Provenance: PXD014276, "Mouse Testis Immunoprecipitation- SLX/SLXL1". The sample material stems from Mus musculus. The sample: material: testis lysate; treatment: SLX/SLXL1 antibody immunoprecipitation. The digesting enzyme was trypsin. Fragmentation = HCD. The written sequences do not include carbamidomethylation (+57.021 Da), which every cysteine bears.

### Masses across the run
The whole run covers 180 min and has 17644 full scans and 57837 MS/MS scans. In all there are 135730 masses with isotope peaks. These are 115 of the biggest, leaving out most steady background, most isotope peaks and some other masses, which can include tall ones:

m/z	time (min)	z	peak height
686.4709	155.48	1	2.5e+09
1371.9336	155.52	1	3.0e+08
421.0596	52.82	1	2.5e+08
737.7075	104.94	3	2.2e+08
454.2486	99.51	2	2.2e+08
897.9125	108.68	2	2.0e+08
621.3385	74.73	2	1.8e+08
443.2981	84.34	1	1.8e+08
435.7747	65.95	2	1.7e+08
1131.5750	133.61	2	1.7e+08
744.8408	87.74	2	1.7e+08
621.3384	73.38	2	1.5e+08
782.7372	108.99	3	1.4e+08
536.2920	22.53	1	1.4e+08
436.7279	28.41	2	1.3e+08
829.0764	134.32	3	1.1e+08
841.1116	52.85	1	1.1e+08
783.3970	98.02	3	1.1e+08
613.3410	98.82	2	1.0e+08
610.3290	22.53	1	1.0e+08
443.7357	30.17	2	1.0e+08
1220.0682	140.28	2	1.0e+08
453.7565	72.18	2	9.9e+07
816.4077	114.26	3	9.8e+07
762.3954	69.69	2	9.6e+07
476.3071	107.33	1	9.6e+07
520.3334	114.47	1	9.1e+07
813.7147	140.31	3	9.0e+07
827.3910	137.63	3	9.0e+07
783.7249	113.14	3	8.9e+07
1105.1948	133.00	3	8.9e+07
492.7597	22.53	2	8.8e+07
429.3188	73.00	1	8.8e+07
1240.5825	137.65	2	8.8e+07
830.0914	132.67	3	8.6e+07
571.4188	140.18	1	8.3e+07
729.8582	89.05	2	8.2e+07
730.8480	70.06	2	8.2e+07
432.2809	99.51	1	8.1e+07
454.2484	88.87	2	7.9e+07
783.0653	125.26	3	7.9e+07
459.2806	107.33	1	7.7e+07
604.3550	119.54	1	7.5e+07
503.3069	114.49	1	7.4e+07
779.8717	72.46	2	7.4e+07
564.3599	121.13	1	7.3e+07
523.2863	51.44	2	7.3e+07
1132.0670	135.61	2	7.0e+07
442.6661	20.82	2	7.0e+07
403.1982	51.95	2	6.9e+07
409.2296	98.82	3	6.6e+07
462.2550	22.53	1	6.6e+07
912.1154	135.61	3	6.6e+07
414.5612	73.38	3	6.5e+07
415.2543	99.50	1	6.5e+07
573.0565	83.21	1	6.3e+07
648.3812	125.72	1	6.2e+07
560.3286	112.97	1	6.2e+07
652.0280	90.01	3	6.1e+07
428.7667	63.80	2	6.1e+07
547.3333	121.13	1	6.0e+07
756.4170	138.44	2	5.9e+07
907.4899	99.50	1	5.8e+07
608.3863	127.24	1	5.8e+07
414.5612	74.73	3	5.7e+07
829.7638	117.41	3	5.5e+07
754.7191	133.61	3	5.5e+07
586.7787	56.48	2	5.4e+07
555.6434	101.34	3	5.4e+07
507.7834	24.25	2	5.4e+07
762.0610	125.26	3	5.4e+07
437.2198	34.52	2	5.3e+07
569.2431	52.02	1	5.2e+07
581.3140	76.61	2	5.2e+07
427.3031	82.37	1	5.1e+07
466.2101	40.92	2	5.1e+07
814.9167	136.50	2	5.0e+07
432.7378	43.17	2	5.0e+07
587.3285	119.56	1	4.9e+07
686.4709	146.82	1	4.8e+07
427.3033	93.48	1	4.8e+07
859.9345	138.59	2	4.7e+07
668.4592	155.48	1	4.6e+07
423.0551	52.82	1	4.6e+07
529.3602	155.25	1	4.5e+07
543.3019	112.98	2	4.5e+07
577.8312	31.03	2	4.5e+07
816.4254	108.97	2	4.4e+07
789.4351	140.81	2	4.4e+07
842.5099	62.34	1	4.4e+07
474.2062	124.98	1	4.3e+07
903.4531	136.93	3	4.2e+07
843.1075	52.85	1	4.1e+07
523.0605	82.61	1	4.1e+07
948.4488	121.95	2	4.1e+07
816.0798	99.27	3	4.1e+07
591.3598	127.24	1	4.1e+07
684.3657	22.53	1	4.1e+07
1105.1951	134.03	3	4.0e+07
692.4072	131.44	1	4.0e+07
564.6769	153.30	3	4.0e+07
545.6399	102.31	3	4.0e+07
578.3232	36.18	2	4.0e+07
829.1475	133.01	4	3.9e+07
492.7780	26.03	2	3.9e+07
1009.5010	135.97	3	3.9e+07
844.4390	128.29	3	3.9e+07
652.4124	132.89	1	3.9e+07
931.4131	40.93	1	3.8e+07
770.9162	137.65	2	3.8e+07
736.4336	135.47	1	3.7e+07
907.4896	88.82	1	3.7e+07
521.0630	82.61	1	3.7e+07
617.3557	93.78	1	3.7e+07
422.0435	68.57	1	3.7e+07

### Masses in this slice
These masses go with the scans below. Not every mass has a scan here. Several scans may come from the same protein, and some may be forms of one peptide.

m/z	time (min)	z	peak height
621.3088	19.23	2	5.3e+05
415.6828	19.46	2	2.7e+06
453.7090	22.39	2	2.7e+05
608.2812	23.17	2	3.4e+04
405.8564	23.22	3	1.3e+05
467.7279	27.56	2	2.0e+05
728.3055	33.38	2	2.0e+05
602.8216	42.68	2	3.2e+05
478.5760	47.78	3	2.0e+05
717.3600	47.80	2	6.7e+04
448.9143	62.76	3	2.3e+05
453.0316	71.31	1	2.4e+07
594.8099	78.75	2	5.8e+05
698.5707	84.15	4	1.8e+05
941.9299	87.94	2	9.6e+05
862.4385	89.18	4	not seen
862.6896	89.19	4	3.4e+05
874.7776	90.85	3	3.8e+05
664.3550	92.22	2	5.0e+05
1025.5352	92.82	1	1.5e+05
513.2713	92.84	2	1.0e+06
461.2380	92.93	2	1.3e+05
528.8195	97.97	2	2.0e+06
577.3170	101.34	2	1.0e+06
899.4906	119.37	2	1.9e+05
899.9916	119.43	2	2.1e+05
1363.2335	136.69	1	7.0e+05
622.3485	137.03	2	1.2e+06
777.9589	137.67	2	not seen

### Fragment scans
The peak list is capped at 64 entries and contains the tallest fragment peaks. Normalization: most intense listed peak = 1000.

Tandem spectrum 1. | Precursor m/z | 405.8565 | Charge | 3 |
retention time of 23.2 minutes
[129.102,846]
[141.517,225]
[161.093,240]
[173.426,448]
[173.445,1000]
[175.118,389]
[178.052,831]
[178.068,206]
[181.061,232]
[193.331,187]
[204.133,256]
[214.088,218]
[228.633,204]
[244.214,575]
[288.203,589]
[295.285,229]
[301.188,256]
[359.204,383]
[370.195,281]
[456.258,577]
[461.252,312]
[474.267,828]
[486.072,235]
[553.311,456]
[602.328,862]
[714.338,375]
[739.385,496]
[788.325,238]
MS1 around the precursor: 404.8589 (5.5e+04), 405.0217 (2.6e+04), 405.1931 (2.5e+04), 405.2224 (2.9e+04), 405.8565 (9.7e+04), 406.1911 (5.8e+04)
Fragment ions: y1 +R 175.118, y2 +L 288.203, y4 +GE 474.267, y5 +Q 602.328, y6 +H 739.385, y6++ 370.195, y4-H2O 456.258, y4-H2O++ 228.633, a2 161.093
Candidate peptides:
* TSCQHQGELR 0.99
From: Coiled-coil domain containing 30 (Ccdc30, A0A571BEJ8)

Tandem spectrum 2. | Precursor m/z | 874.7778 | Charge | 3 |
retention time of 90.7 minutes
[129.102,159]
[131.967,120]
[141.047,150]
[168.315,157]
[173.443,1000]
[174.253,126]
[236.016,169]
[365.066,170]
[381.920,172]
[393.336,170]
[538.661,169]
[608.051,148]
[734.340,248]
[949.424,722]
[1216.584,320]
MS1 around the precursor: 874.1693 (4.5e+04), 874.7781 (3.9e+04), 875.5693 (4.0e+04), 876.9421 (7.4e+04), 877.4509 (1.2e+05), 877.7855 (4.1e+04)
Fragment ions: y6 734.340, y8 +SQ 949.424, y11 +PAV 1216.584
Candidate peptides:
* LSKPFLPFSSQSSPAVSQSQESQR 0.60
* something else 0.40
From: C2 domain-containing protein 3 (C2cd3, Q52KB6), if the peptide is right

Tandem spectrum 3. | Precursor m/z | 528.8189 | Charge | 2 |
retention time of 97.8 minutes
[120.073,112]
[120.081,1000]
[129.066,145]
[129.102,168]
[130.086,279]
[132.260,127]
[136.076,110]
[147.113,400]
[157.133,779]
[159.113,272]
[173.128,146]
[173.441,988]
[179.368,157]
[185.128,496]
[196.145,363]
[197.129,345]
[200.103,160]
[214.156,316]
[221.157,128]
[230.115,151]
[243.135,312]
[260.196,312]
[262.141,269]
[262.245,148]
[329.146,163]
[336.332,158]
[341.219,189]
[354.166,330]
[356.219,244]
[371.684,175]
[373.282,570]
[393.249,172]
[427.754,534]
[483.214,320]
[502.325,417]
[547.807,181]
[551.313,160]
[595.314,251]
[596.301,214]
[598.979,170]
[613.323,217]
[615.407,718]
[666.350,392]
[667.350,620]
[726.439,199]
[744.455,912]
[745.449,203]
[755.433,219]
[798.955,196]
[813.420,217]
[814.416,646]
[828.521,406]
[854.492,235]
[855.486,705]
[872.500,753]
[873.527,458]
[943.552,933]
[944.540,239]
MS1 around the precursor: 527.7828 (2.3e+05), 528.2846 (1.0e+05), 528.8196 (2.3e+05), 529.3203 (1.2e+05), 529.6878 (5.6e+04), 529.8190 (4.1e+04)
Fragment ions: y1 +K 147.113, y2 +L 260.196, y3 +L 373.282, y4 +E 502.325, y5 +L 615.407, y6 +E 744.455, y7 +Q 872.500, y8 +A 943.552, b2 +LA 185.128, y1-H2O 129.102, y1-NH3 130.086, y6-H2O 726.439, y7-H2O 854.492, y7-NH3 855.486, y7-H2O++ 427.754, b6-H2O 666.350, a2 157.133, internal AQ 200.103, internal EL 243.135, internal AQE 329.146, internal LEL 356.219
Candidate peptides:
* LAQELELLK 0.99
From: Coiled-coil domain containing 30 (Ccdc30, A0A571BEJ8)

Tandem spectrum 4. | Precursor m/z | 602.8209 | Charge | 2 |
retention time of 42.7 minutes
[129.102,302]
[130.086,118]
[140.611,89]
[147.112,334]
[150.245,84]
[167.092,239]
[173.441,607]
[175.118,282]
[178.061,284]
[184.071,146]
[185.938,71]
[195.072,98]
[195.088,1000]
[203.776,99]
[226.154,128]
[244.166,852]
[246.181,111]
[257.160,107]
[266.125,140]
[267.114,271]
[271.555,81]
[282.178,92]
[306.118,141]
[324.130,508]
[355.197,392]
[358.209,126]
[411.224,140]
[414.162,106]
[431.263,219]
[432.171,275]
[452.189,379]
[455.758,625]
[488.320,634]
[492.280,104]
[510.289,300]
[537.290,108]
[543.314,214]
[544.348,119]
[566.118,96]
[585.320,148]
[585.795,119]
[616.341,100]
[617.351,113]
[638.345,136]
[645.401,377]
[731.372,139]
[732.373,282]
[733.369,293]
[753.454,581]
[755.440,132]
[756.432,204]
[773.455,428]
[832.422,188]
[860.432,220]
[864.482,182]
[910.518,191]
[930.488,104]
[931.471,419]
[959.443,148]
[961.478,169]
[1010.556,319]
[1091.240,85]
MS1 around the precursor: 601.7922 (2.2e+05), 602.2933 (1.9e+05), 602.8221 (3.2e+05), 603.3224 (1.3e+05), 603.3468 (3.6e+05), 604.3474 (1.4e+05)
Fragment ions: y1 +K 147.112, y2 +P 244.166, y5 +AVE 543.314, y7 +PL 753.454, y9 +EQ 1010.556, b2 +GH 195.088, b3 +E 324.130, b4 +Q 452.189, b7 +PLA 733.369, b8 +V 832.422, b9 +E 961.478, y1-H2O 129.102, y1-NH3 130.086, y2-H2O 226.154, y3-H2O 355.197, y8-NH3 864.482, b3-H2O 306.118, a2 167.092, internal PLAVE 510.289
Candidate peptides:
* GHEQPLAVEPK 0.99
From: Coiled-coil domain containing 30 (Ccdc30, A0A571BEJ8)

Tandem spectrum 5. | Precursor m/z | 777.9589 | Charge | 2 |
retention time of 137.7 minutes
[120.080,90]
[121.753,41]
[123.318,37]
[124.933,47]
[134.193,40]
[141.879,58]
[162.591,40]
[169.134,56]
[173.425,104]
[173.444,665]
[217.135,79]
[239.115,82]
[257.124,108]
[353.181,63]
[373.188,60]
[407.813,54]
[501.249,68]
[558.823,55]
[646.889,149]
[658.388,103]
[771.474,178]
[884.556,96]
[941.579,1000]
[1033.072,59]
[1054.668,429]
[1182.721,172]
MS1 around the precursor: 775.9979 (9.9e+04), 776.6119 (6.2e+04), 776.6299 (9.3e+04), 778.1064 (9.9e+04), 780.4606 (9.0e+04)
Fragment ions: y5 658.388, y6 +L 771.474, y7 +L 884.556, y8 +G 941.579, y9 +I 1054.668, y10 +Q 1182.721, b3 +LMQ 373.188, b4 +Q 501.249, y11-H2O++ 646.889, a2 217.135, internal QQ 257.124
Candidate peptides:
* LMQQIGLLEQIIR 0.99
From: Coiled-coil domain containing 30 (Ccdc30, A0A571BEJ8)

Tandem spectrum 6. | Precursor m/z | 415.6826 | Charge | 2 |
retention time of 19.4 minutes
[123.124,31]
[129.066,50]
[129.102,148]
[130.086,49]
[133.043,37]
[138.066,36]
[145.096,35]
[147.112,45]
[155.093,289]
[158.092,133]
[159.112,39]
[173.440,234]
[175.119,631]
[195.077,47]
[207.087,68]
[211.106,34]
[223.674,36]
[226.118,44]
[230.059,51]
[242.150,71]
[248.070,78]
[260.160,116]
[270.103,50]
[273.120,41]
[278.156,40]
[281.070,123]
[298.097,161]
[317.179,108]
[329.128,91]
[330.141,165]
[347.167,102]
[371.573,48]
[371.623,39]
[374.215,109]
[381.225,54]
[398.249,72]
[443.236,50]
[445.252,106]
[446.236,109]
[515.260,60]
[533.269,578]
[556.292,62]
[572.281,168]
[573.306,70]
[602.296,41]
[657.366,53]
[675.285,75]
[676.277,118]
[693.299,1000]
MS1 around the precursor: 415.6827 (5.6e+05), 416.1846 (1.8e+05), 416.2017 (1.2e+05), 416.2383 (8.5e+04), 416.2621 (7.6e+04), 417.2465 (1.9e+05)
Fragment ions: y1 +R 175.119, y3 +GD 347.167, y4 +V 446.236, y5 +S 533.269, y6 +C 693.299, b2 +HC 298.097, y1-NH3 158.092, y2-NH3 273.120, y3-NH3 330.141, y5-H2O 515.260, y6-H2O 675.285, y6-NH3 676.277, a2 270.103, internal CS-H2O 230.059, internal CS 248.070, immonium C(cam) 133.043
Candidate peptides:
* HCSVGDR 0.99
From: Coiled-coil domain containing 30 (Ccdc30, A0A571BEJ8)

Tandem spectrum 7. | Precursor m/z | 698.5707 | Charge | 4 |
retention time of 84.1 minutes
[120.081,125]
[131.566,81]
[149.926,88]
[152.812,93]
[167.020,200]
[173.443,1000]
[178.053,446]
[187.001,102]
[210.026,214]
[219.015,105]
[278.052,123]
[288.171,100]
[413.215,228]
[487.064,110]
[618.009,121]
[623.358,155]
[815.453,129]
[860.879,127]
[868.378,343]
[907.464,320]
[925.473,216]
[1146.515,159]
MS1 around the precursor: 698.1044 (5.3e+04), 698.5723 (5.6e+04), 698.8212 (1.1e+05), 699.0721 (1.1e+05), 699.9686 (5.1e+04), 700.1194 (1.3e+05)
Fragment ions: y3 +HEK 413.215, y10 1146.515, y15++ 868.378, b6 623.358, b9 +SQS 925.473, b9-H2O 907.464, immonium F 120.081
Candidate peptides:
* ASTLHLSQSMPANCFNSSMNSIHEK 0.60
* something else 0.40
From: Centrosomal protein of 55 kDa (Cep55, Q8BT07), if the peptide is right

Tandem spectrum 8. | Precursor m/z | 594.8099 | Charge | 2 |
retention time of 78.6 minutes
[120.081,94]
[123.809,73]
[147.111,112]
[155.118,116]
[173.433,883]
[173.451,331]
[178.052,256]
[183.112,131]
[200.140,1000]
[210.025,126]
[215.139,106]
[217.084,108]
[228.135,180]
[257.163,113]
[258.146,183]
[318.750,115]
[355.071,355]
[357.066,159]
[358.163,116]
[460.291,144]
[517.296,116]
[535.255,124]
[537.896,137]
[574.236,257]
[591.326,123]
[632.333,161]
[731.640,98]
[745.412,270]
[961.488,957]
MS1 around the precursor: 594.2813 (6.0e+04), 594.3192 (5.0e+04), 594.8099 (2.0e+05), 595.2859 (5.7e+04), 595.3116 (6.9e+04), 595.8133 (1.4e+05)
Fragment ions: y1 +K 147.111, y4 +EIQ 517.296, y5 +D 632.333, y6 +L 745.412, y8 +SE 961.488, b2 +NL 228.135, y2-H2O 257.163, y2-NH3 258.146, a2 200.140, internal SE 217.084, internal ELD 358.163
Candidate peptides:
* NLSELDEIQK 0.99
From: C2 domain-containing protein 3 (C2cd3, Q52KB6)

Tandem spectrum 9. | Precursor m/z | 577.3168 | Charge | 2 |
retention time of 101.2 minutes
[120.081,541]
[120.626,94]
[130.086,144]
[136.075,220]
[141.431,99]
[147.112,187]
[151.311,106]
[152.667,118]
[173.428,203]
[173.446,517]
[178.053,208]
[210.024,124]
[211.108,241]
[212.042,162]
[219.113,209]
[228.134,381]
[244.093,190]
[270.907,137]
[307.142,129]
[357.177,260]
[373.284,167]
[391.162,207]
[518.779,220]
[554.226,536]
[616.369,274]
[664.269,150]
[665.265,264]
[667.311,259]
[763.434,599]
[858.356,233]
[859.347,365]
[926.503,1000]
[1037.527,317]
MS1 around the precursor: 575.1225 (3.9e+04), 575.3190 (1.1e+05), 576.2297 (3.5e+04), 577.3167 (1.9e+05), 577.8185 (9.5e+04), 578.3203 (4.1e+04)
Fragment ions: y1 +K 147.112, y3 +IL 373.284, y5 +NE 616.369, y6 +F 763.434, y7 +Y 926.503, b2 +VQ 228.134, y1-NH3 130.086, y8-NH3 1037.527, y8-H2O++ 518.779, b2-NH3 211.108, internal NE 244.093, internal NEI 357.177, internal FNE 391.162, internal YFNE 554.226, immonium F 120.081, immonium Y 136.075
Candidate peptides:
* VQYFNEILK 0.99
From: Coiled-coil domain containing 30 (Ccdc30, A0A571BEJ8)

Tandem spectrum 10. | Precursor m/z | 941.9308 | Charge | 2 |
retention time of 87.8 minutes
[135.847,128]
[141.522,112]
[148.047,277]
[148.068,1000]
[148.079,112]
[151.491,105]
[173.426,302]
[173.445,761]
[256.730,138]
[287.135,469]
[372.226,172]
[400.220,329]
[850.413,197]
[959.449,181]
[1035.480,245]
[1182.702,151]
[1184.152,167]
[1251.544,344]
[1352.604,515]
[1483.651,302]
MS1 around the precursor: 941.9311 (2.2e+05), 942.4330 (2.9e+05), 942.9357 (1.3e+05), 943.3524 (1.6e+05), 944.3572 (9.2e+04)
Fragment ions: y9 1035.480, y11 +SE 1251.544, y12 +T 1352.604, y13 +M 1483.651, b3 +TAN 287.135, b4 +L 400.220, a4 372.226
Candidate peptides:
* TANLMTSENACEDLVSK 0.90
From: Coiled-coil domain containing 30 (Ccdc30, A0A571BEJ8)

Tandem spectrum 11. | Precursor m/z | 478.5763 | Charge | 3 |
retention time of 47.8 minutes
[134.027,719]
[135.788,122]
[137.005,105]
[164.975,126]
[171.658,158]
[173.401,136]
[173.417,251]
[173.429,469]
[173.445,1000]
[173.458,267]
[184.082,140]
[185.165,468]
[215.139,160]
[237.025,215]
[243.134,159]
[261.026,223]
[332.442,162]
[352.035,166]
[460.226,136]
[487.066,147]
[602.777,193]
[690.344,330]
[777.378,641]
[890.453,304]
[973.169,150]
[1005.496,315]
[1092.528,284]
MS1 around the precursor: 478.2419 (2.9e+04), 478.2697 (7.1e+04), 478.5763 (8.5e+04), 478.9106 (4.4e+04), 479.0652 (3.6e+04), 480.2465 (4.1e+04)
Fragment ions: y5 690.344, y6 +S 777.378, y7 +L 890.453, y8 +D 1005.496, y9 +S 1092.528, y10-NH3++ 602.777, a2 185.165
Candidate peptides:
* VLESDLSEEREK 0.90
From: Coiled-coil domain containing 30 (Ccdc30, A0A571BEJ8)

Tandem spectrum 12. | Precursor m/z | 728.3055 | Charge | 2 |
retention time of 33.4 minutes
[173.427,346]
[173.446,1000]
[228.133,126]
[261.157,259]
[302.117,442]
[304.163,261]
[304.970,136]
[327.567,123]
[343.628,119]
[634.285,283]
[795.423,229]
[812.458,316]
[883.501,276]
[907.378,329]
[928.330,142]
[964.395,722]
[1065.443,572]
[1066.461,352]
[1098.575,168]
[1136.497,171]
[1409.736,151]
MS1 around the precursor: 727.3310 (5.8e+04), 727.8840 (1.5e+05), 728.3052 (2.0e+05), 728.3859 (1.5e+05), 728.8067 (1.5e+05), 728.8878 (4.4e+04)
Fragment ions: y2 +ER 304.163, y5 +SQD 634.285, y8 +GTD 907.378, y9 +G 964.395, y10 +T 1065.443, y11 +A 1136.497, b3-H2O 302.117
Candidate peptides:
* STMATGGTDSQDER 0.90
From: T-complex protein 10c (Tcp10c, E9Q046)

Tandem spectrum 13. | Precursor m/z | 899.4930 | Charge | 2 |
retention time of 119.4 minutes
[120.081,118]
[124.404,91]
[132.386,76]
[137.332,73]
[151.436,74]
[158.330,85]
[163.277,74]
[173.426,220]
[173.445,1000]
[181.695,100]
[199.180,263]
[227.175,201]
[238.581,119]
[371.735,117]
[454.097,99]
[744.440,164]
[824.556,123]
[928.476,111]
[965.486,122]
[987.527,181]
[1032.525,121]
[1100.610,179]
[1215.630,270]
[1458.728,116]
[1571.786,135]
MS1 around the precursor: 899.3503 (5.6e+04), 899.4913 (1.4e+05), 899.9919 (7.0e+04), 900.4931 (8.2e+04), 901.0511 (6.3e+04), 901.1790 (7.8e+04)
Fragment ions: y6 744.440, y8 +NE 987.527, y9 +I 1100.610, y10 +D 1215.630, y12 +DQ 1458.728, y13 +L 1571.786, b2 +IL 227.175, a2 199.180
Candidate peptides:
* ILLDQDINELQTQVR 0.90
From: Coiled-coil domain containing 30 (Ccdc30, A0A571BEJ8)

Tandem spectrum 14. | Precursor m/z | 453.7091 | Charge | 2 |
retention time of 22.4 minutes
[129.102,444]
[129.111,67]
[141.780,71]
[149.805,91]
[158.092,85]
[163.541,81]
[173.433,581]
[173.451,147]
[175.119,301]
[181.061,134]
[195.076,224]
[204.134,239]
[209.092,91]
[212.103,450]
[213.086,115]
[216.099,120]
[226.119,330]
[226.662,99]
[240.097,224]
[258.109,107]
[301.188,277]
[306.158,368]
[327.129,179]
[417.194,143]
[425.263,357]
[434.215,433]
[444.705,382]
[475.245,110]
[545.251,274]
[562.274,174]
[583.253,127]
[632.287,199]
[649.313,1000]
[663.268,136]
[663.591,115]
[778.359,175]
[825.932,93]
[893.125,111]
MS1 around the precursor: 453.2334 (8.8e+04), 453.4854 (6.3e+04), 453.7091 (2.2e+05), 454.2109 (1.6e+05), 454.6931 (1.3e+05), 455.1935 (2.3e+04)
Fragment ions: y1 +R 175.119, y2 +M 306.158, y3 +Q 434.215, y4 +Q 562.274, y5 +S 649.313, y6 +E 778.359, b2 +QE 258.109, y1-NH3 158.092, y3-NH3 417.194, y4-NH3 545.251, y5-NH3 632.287, b2-H2O 240.097, b3-H2O 327.129, b5-H2O 583.253, p-H2O++ 444.705, internal SQ 216.099
Candidate peptides:
* QESQQMR 0.99
From: Coiled-coil domain containing 30 (Ccdc30, A0A571BEJ8)

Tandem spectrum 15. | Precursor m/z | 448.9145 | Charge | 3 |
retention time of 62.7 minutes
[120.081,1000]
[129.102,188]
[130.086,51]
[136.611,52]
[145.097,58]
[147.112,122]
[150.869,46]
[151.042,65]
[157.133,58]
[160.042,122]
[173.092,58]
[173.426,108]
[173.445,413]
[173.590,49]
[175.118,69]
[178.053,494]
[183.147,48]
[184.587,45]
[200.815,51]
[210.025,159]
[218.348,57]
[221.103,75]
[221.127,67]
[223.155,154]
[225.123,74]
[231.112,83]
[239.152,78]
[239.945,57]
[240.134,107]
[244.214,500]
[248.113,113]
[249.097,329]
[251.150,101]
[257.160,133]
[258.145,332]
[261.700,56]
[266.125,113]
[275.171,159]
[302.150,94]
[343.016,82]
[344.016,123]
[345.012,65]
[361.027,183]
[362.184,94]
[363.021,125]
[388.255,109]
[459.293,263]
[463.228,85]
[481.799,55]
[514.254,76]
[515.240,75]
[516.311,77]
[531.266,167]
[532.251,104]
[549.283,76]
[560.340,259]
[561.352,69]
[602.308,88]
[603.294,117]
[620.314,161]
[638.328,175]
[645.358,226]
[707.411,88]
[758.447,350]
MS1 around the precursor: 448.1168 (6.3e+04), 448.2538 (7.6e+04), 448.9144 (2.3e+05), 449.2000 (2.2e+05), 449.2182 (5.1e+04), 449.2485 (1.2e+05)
Fragment ions: y1 +K 147.112, y2 +Q 275.171, y3 +I 388.255, y4 +A 459.293, y5 +T 560.340, y6 +F 707.411, b2 +QH 266.125, b6 638.328, y1-H2O 129.102, y1-NH3 130.086, y2-H2O 257.160, y2-NH3 258.145, b2-H2O 248.113, b2-NH3 249.097, b3-NH3 362.184, b4-NH3 463.228, b5-H2O 549.283, b6-H2O 620.314, immonium F 120.081
Candidate peptides:
* QHLTSAFTAIQK 0.99
From: Coiled-coil domain containing 30 (Ccdc30, A0A571BEJ8)

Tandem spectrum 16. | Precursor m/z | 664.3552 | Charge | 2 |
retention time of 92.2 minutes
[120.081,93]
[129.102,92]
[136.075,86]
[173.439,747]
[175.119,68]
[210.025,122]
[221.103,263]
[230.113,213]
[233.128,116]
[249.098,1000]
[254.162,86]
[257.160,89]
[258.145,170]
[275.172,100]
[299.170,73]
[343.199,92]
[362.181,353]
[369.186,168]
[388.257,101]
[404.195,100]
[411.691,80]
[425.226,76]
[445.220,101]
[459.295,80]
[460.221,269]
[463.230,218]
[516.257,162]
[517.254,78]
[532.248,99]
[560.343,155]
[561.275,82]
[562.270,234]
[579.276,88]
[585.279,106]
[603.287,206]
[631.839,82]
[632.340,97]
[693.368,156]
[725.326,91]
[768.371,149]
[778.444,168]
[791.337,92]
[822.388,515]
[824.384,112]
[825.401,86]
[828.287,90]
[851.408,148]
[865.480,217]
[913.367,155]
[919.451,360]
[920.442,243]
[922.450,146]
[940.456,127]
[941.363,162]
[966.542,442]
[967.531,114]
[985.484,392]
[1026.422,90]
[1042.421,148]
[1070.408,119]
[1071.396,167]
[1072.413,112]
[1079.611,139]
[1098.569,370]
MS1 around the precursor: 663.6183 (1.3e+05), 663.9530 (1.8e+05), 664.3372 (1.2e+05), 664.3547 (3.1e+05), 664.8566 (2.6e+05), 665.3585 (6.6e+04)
Against scan 15, this peptide measures about 17.03 Da lighter. Shared peaks include that scan's y2, y3, y4 and y5. Shifted by that mass: that scan's b2 to 249.098.
Fragment ions: y2 +QK 275.172, y3 +I 388.257, y4 +A 459.295, y5 +T 560.343, y7 +AF 778.444, y8 +S 865.480, y10 +LT 1079.611, b2 +[Gln->pyro-Glu]-QH 249.098, b3 +L 362.181, b4 +T 463.230, b7 +SAF 768.371, b9 +TA 940.456, y1-H2O 129.102, y2-H2O 257.160, y2-NH3 258.145, b4-H2O 445.220, b5-H2O 532.248, b6-H2O 603.287, b8-H2O 851.408, b9-H2O 922.450, a2 221.103, immonium F 120.081
Candidate peptides:
* [Gln->pyro-Glu]-QHLTSAFTAIQK 0.99
From: Coiled-coil domain containing 30 (Ccdc30, A0A571BEJ8)

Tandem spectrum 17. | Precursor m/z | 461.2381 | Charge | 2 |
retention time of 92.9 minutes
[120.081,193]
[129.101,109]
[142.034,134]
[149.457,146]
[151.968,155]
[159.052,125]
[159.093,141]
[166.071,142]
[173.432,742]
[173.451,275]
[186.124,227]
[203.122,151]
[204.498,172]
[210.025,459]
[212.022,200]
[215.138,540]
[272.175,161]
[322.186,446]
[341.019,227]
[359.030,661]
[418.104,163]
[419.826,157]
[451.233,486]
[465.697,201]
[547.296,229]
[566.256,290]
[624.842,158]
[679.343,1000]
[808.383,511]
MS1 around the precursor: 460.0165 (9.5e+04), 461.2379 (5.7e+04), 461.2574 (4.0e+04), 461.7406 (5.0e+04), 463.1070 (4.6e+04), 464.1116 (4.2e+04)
Fragment ions: y2 +FR 322.186, y3 +E 451.233, y4 +D 566.256, y5 +L 679.343, y6 +E 808.383, a2 215.138, immonium F 120.081
Candidate peptides:
* LELDEFR 0.99
From: Centrosomal protein of 55 kDa (Cep55, Q8BT07)

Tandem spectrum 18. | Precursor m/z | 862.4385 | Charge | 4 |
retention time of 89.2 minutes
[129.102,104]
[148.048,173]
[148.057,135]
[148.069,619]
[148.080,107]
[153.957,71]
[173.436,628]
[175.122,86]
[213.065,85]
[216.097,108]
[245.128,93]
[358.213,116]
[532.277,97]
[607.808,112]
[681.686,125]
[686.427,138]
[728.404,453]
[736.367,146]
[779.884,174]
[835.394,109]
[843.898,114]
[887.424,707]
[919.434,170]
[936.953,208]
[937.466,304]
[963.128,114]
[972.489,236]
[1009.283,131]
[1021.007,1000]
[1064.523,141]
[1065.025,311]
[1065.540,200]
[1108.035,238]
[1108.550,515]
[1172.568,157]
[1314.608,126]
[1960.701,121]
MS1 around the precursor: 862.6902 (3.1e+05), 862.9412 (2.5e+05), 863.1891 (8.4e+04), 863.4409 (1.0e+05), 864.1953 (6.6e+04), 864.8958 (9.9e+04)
Fragment ions: y1 +R 175.122, y6 532.277, y8 +PV 728.404, y12++ 607.808, y14++ +QE 736.367, y15++ +S 779.884, y16++ +Q 843.898, y17++ +S 887.424, y18++ +V 936.953, y19++ +A 972.489, y20++ +P 1021.007, y21++ +S 1064.523, y22++ +S 1108.035, b6 686.427, y16-NH3++ 835.394, b21-NH3++ 1108.550, internal SQ 216.097, internal PF 245.128, internal PFL 358.213, y21++ M+1 1065.025
Candidate peptides:
* LSKPFLPFSSQSSPAVSQSQESQRDPVAAGTGR 0.90
From: C2 domain-containing protein 3 (C2cd3, Q52KB6)

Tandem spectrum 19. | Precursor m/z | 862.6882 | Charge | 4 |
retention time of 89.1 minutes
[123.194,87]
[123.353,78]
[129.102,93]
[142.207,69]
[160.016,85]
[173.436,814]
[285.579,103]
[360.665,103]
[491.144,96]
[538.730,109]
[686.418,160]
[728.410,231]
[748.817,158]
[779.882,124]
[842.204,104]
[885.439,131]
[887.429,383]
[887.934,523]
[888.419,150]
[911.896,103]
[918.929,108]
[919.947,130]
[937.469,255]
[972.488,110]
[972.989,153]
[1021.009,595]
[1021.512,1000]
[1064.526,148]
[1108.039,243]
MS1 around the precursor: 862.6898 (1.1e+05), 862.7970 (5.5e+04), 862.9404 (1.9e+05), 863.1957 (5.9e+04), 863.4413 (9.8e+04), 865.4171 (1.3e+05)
Fragment ions: y8 728.410, y15++ 779.882, y17++ +SQ 887.429, y19++ +AV 972.488, y20++ +P 1021.009, y21++ +S 1064.526, y22++ +S 1108.039, b6 686.418, y17++ M+1 887.934, y19++ M+1 972.989, y20++ M+1 1021.512
Candidate peptides:
* LSKPFLPFSSQSSPAVSQSQESQRDPVAAGTGR via the M+1 peak 0.90
From: C2 domain-containing protein 3 (C2cd3, Q52KB6)

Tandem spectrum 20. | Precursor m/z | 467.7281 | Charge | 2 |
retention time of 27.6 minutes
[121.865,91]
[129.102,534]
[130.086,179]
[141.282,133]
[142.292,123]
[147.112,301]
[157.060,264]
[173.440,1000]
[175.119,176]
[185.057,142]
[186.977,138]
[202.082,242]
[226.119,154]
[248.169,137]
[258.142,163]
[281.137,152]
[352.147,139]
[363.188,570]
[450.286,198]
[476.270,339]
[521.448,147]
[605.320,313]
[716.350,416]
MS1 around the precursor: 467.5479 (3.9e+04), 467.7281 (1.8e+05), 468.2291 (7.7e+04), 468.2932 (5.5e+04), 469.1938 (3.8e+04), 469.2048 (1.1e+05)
Fragment ions: y1 +K 147.112, y3 +SE 363.188, y4 +L 476.270, y5 +E 605.320, b2 +SN 202.082, y1-H2O 129.102, y1-NH3 130.086, y2-H2O 258.142, y6-NH3 716.350, b2-NH3 185.057
Candidate peptides:
* SNQELSEK 0.95
From: Coiled-coil domain containing 30 (Ccdc30, A0A571BEJ8)

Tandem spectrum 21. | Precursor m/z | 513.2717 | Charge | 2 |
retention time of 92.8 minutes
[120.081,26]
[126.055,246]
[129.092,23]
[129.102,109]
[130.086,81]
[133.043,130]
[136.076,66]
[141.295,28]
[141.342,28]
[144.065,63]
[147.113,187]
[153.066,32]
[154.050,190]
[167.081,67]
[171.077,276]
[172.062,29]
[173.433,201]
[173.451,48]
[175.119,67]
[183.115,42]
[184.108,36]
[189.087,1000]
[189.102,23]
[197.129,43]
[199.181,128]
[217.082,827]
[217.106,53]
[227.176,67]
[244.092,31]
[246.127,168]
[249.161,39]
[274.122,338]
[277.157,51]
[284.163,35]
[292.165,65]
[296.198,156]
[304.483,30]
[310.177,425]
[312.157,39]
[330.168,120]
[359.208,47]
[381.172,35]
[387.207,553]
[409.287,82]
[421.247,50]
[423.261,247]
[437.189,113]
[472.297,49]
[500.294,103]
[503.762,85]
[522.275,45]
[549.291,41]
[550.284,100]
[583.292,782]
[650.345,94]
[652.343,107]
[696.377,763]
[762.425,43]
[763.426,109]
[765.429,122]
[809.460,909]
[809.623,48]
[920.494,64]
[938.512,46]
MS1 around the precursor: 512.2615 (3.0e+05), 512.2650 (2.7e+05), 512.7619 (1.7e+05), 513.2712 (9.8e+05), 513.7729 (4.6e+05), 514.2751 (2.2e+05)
Fragment ions: y1 +K 147.113, y2 +Y 310.177, y3 +L 423.261, y4 +C 583.292, y5 +L 696.377, y6 +L 809.460, y7 +E 938.512, b2 +SE 217.082, b3 +L 330.168, y1-H2O 129.102, y1-NH3 130.086, y2-H2O 292.165, y7-H2O 920.494, b3-H2O 312.157, a2 189.087, internal LL-CO 199.181, internal LL 227.176, internal LC-CO 246.127, internal LY-CO 249.161, internal LC 274.122, internal LY 277.157, internal LLC 387.207, internal CLY 437.189, internal LLCL 500.294, immonium C(cam) 133.043, immonium Y 136.076
Candidate peptides:
* SELLCLYK 0.99
From: Coiled-coil domain containing 30 (Ccdc30, A0A571BEJ8)

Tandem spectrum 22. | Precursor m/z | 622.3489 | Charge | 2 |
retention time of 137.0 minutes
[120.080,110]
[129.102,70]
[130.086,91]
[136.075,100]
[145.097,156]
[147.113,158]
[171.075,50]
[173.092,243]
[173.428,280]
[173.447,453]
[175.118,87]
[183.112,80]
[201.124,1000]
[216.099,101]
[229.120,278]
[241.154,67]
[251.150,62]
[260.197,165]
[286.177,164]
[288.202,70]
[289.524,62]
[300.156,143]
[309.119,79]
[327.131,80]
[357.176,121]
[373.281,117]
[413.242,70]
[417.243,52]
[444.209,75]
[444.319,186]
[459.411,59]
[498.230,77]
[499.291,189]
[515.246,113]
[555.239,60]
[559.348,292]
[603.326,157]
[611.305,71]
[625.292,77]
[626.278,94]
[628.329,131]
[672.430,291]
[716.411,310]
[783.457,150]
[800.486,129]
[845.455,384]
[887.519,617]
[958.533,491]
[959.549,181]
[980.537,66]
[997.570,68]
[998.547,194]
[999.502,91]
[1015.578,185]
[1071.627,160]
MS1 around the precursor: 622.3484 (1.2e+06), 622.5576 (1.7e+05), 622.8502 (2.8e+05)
Fragment ions: y1 +K 147.113, y2 +I 260.197, y3 +L 373.281, y4 +A 444.319, y5 +D 559.348, y6 +I 672.430, y7 +Q 800.486, y8 +S 887.519, y9 +Q 1015.578, b2 +DL 229.120, b3 +Q 357.176, b4 +S 444.209, y1-H2O 129.102, y1-NH3 130.086, y7-NH3 783.457, y9-H2O 997.570, y9-NH3 998.547, y9-H2O++ 499.291, b5-NH3 555.239, a2 201.124, internal QS 216.099, internal IDA 300.156, internal IDAL 413.242
Candidate peptides:
* DLQSQIDALIK 0.99
From: T-complex protein 10c (Tcp10c, E9Q046)

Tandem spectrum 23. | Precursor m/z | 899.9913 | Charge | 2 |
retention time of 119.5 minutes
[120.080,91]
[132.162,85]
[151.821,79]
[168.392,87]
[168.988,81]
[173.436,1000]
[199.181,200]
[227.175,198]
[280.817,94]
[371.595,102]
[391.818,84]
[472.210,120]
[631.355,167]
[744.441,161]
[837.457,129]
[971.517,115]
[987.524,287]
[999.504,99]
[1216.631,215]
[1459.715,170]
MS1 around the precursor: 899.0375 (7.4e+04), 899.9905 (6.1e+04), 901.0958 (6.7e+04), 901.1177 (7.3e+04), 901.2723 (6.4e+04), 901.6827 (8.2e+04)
Fragment ions: y5 631.355, y6 +L 744.441, y8 +NE 987.524, b2 +IL 227.175, a2 199.181
Candidate peptides:
* ILLDQDINELQTQVR via the M+1 peak 0.90
From: Coiled-coil domain containing 30 (Ccdc30, A0A571BEJ8)

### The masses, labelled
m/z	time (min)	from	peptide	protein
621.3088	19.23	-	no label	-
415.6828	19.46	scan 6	HCSVGDR	Ccdc30
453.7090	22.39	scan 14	QESQQMR	Ccdc30
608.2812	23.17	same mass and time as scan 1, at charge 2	TSCQHQGELR	Ccdc30
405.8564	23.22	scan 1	TSCQHQGELR	Ccdc30
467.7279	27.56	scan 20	SNQELSEK	Ccdc30
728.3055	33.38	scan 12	STMATGGTDSQDER	Tcp10c
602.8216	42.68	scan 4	GHEQPLAVEPK	Ccdc30
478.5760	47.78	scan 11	VLESDLSEEREK	Ccdc30
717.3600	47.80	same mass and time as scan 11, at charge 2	VLESDLSEEREK	Ccdc30
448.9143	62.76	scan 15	QHLTSAFTAIQK	Ccdc30
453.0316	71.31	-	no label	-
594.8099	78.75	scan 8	NLSELDEIQK	C2cd3
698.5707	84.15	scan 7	ASTLHLSQSMPANCFNSSMNSIHEK (uncertain)	Cep55, if the peptide is right
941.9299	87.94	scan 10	TANLMTSENACEDLVSK	Ccdc30
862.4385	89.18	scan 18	LSKPFLPFSSQSSPAVSQSQESQRDPVAAGTGR	C2cd3
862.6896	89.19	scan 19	LSKPFLPFSSQSSPAVSQSQESQRDPVAAGTGR via the M+1 peak	C2cd3
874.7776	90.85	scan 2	LSKPFLPFSSQSSPAVSQSQESQR (uncertain)	C2cd3, if the peptide is right
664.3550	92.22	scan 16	[Gln->pyro-Glu]-QHLTSAFTAIQK	Ccdc30
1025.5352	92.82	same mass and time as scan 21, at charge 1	SELLCLYK	Ccdc30
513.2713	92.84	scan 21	SELLCLYK	Ccdc30
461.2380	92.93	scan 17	LELDEFR	Cep55
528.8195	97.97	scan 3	LAQELELLK	Ccdc30
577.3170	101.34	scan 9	VQYFNEILK	Ccdc30
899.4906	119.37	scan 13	ILLDQDINELQTQVR	Ccdc30
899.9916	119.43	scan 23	ILLDQDINELQTQVR via the M+1 peak	Ccdc30
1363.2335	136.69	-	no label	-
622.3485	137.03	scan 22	DLQSQIDALIK	Tcp10c
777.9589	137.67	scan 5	LMQQIGLLEQIIR	Ccdc30

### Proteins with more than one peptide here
- Scans 1, 3, 4, 5, 6, 9, 10, 11, 13, 14, 15, 16, 20, 21 and 23: 13 peptides of Coiled-coil domain containing 30 (Ccdc30, A0A571BEJ8). These scans cover residues 9-17, 25-36, 38-49, 63-70, 105-137, 182-199, 233-242, 408-422, 459-466 and 604-616 of its 711 residues.
- Scans 8, 18 and 19: 2 peptides of C2 domain-containing protein 3 (C2cd3, Q52KB6). These scans cover residues 1869-1878 and 1884-1916 of its 2323 residues. Scan 2 may belong here too.
- Scans 12 and 22: 2 peptides of T-complex protein 10c (Tcp10c, E9Q046). These scans cover residues 86-96 and 163-176 of its 482 residues.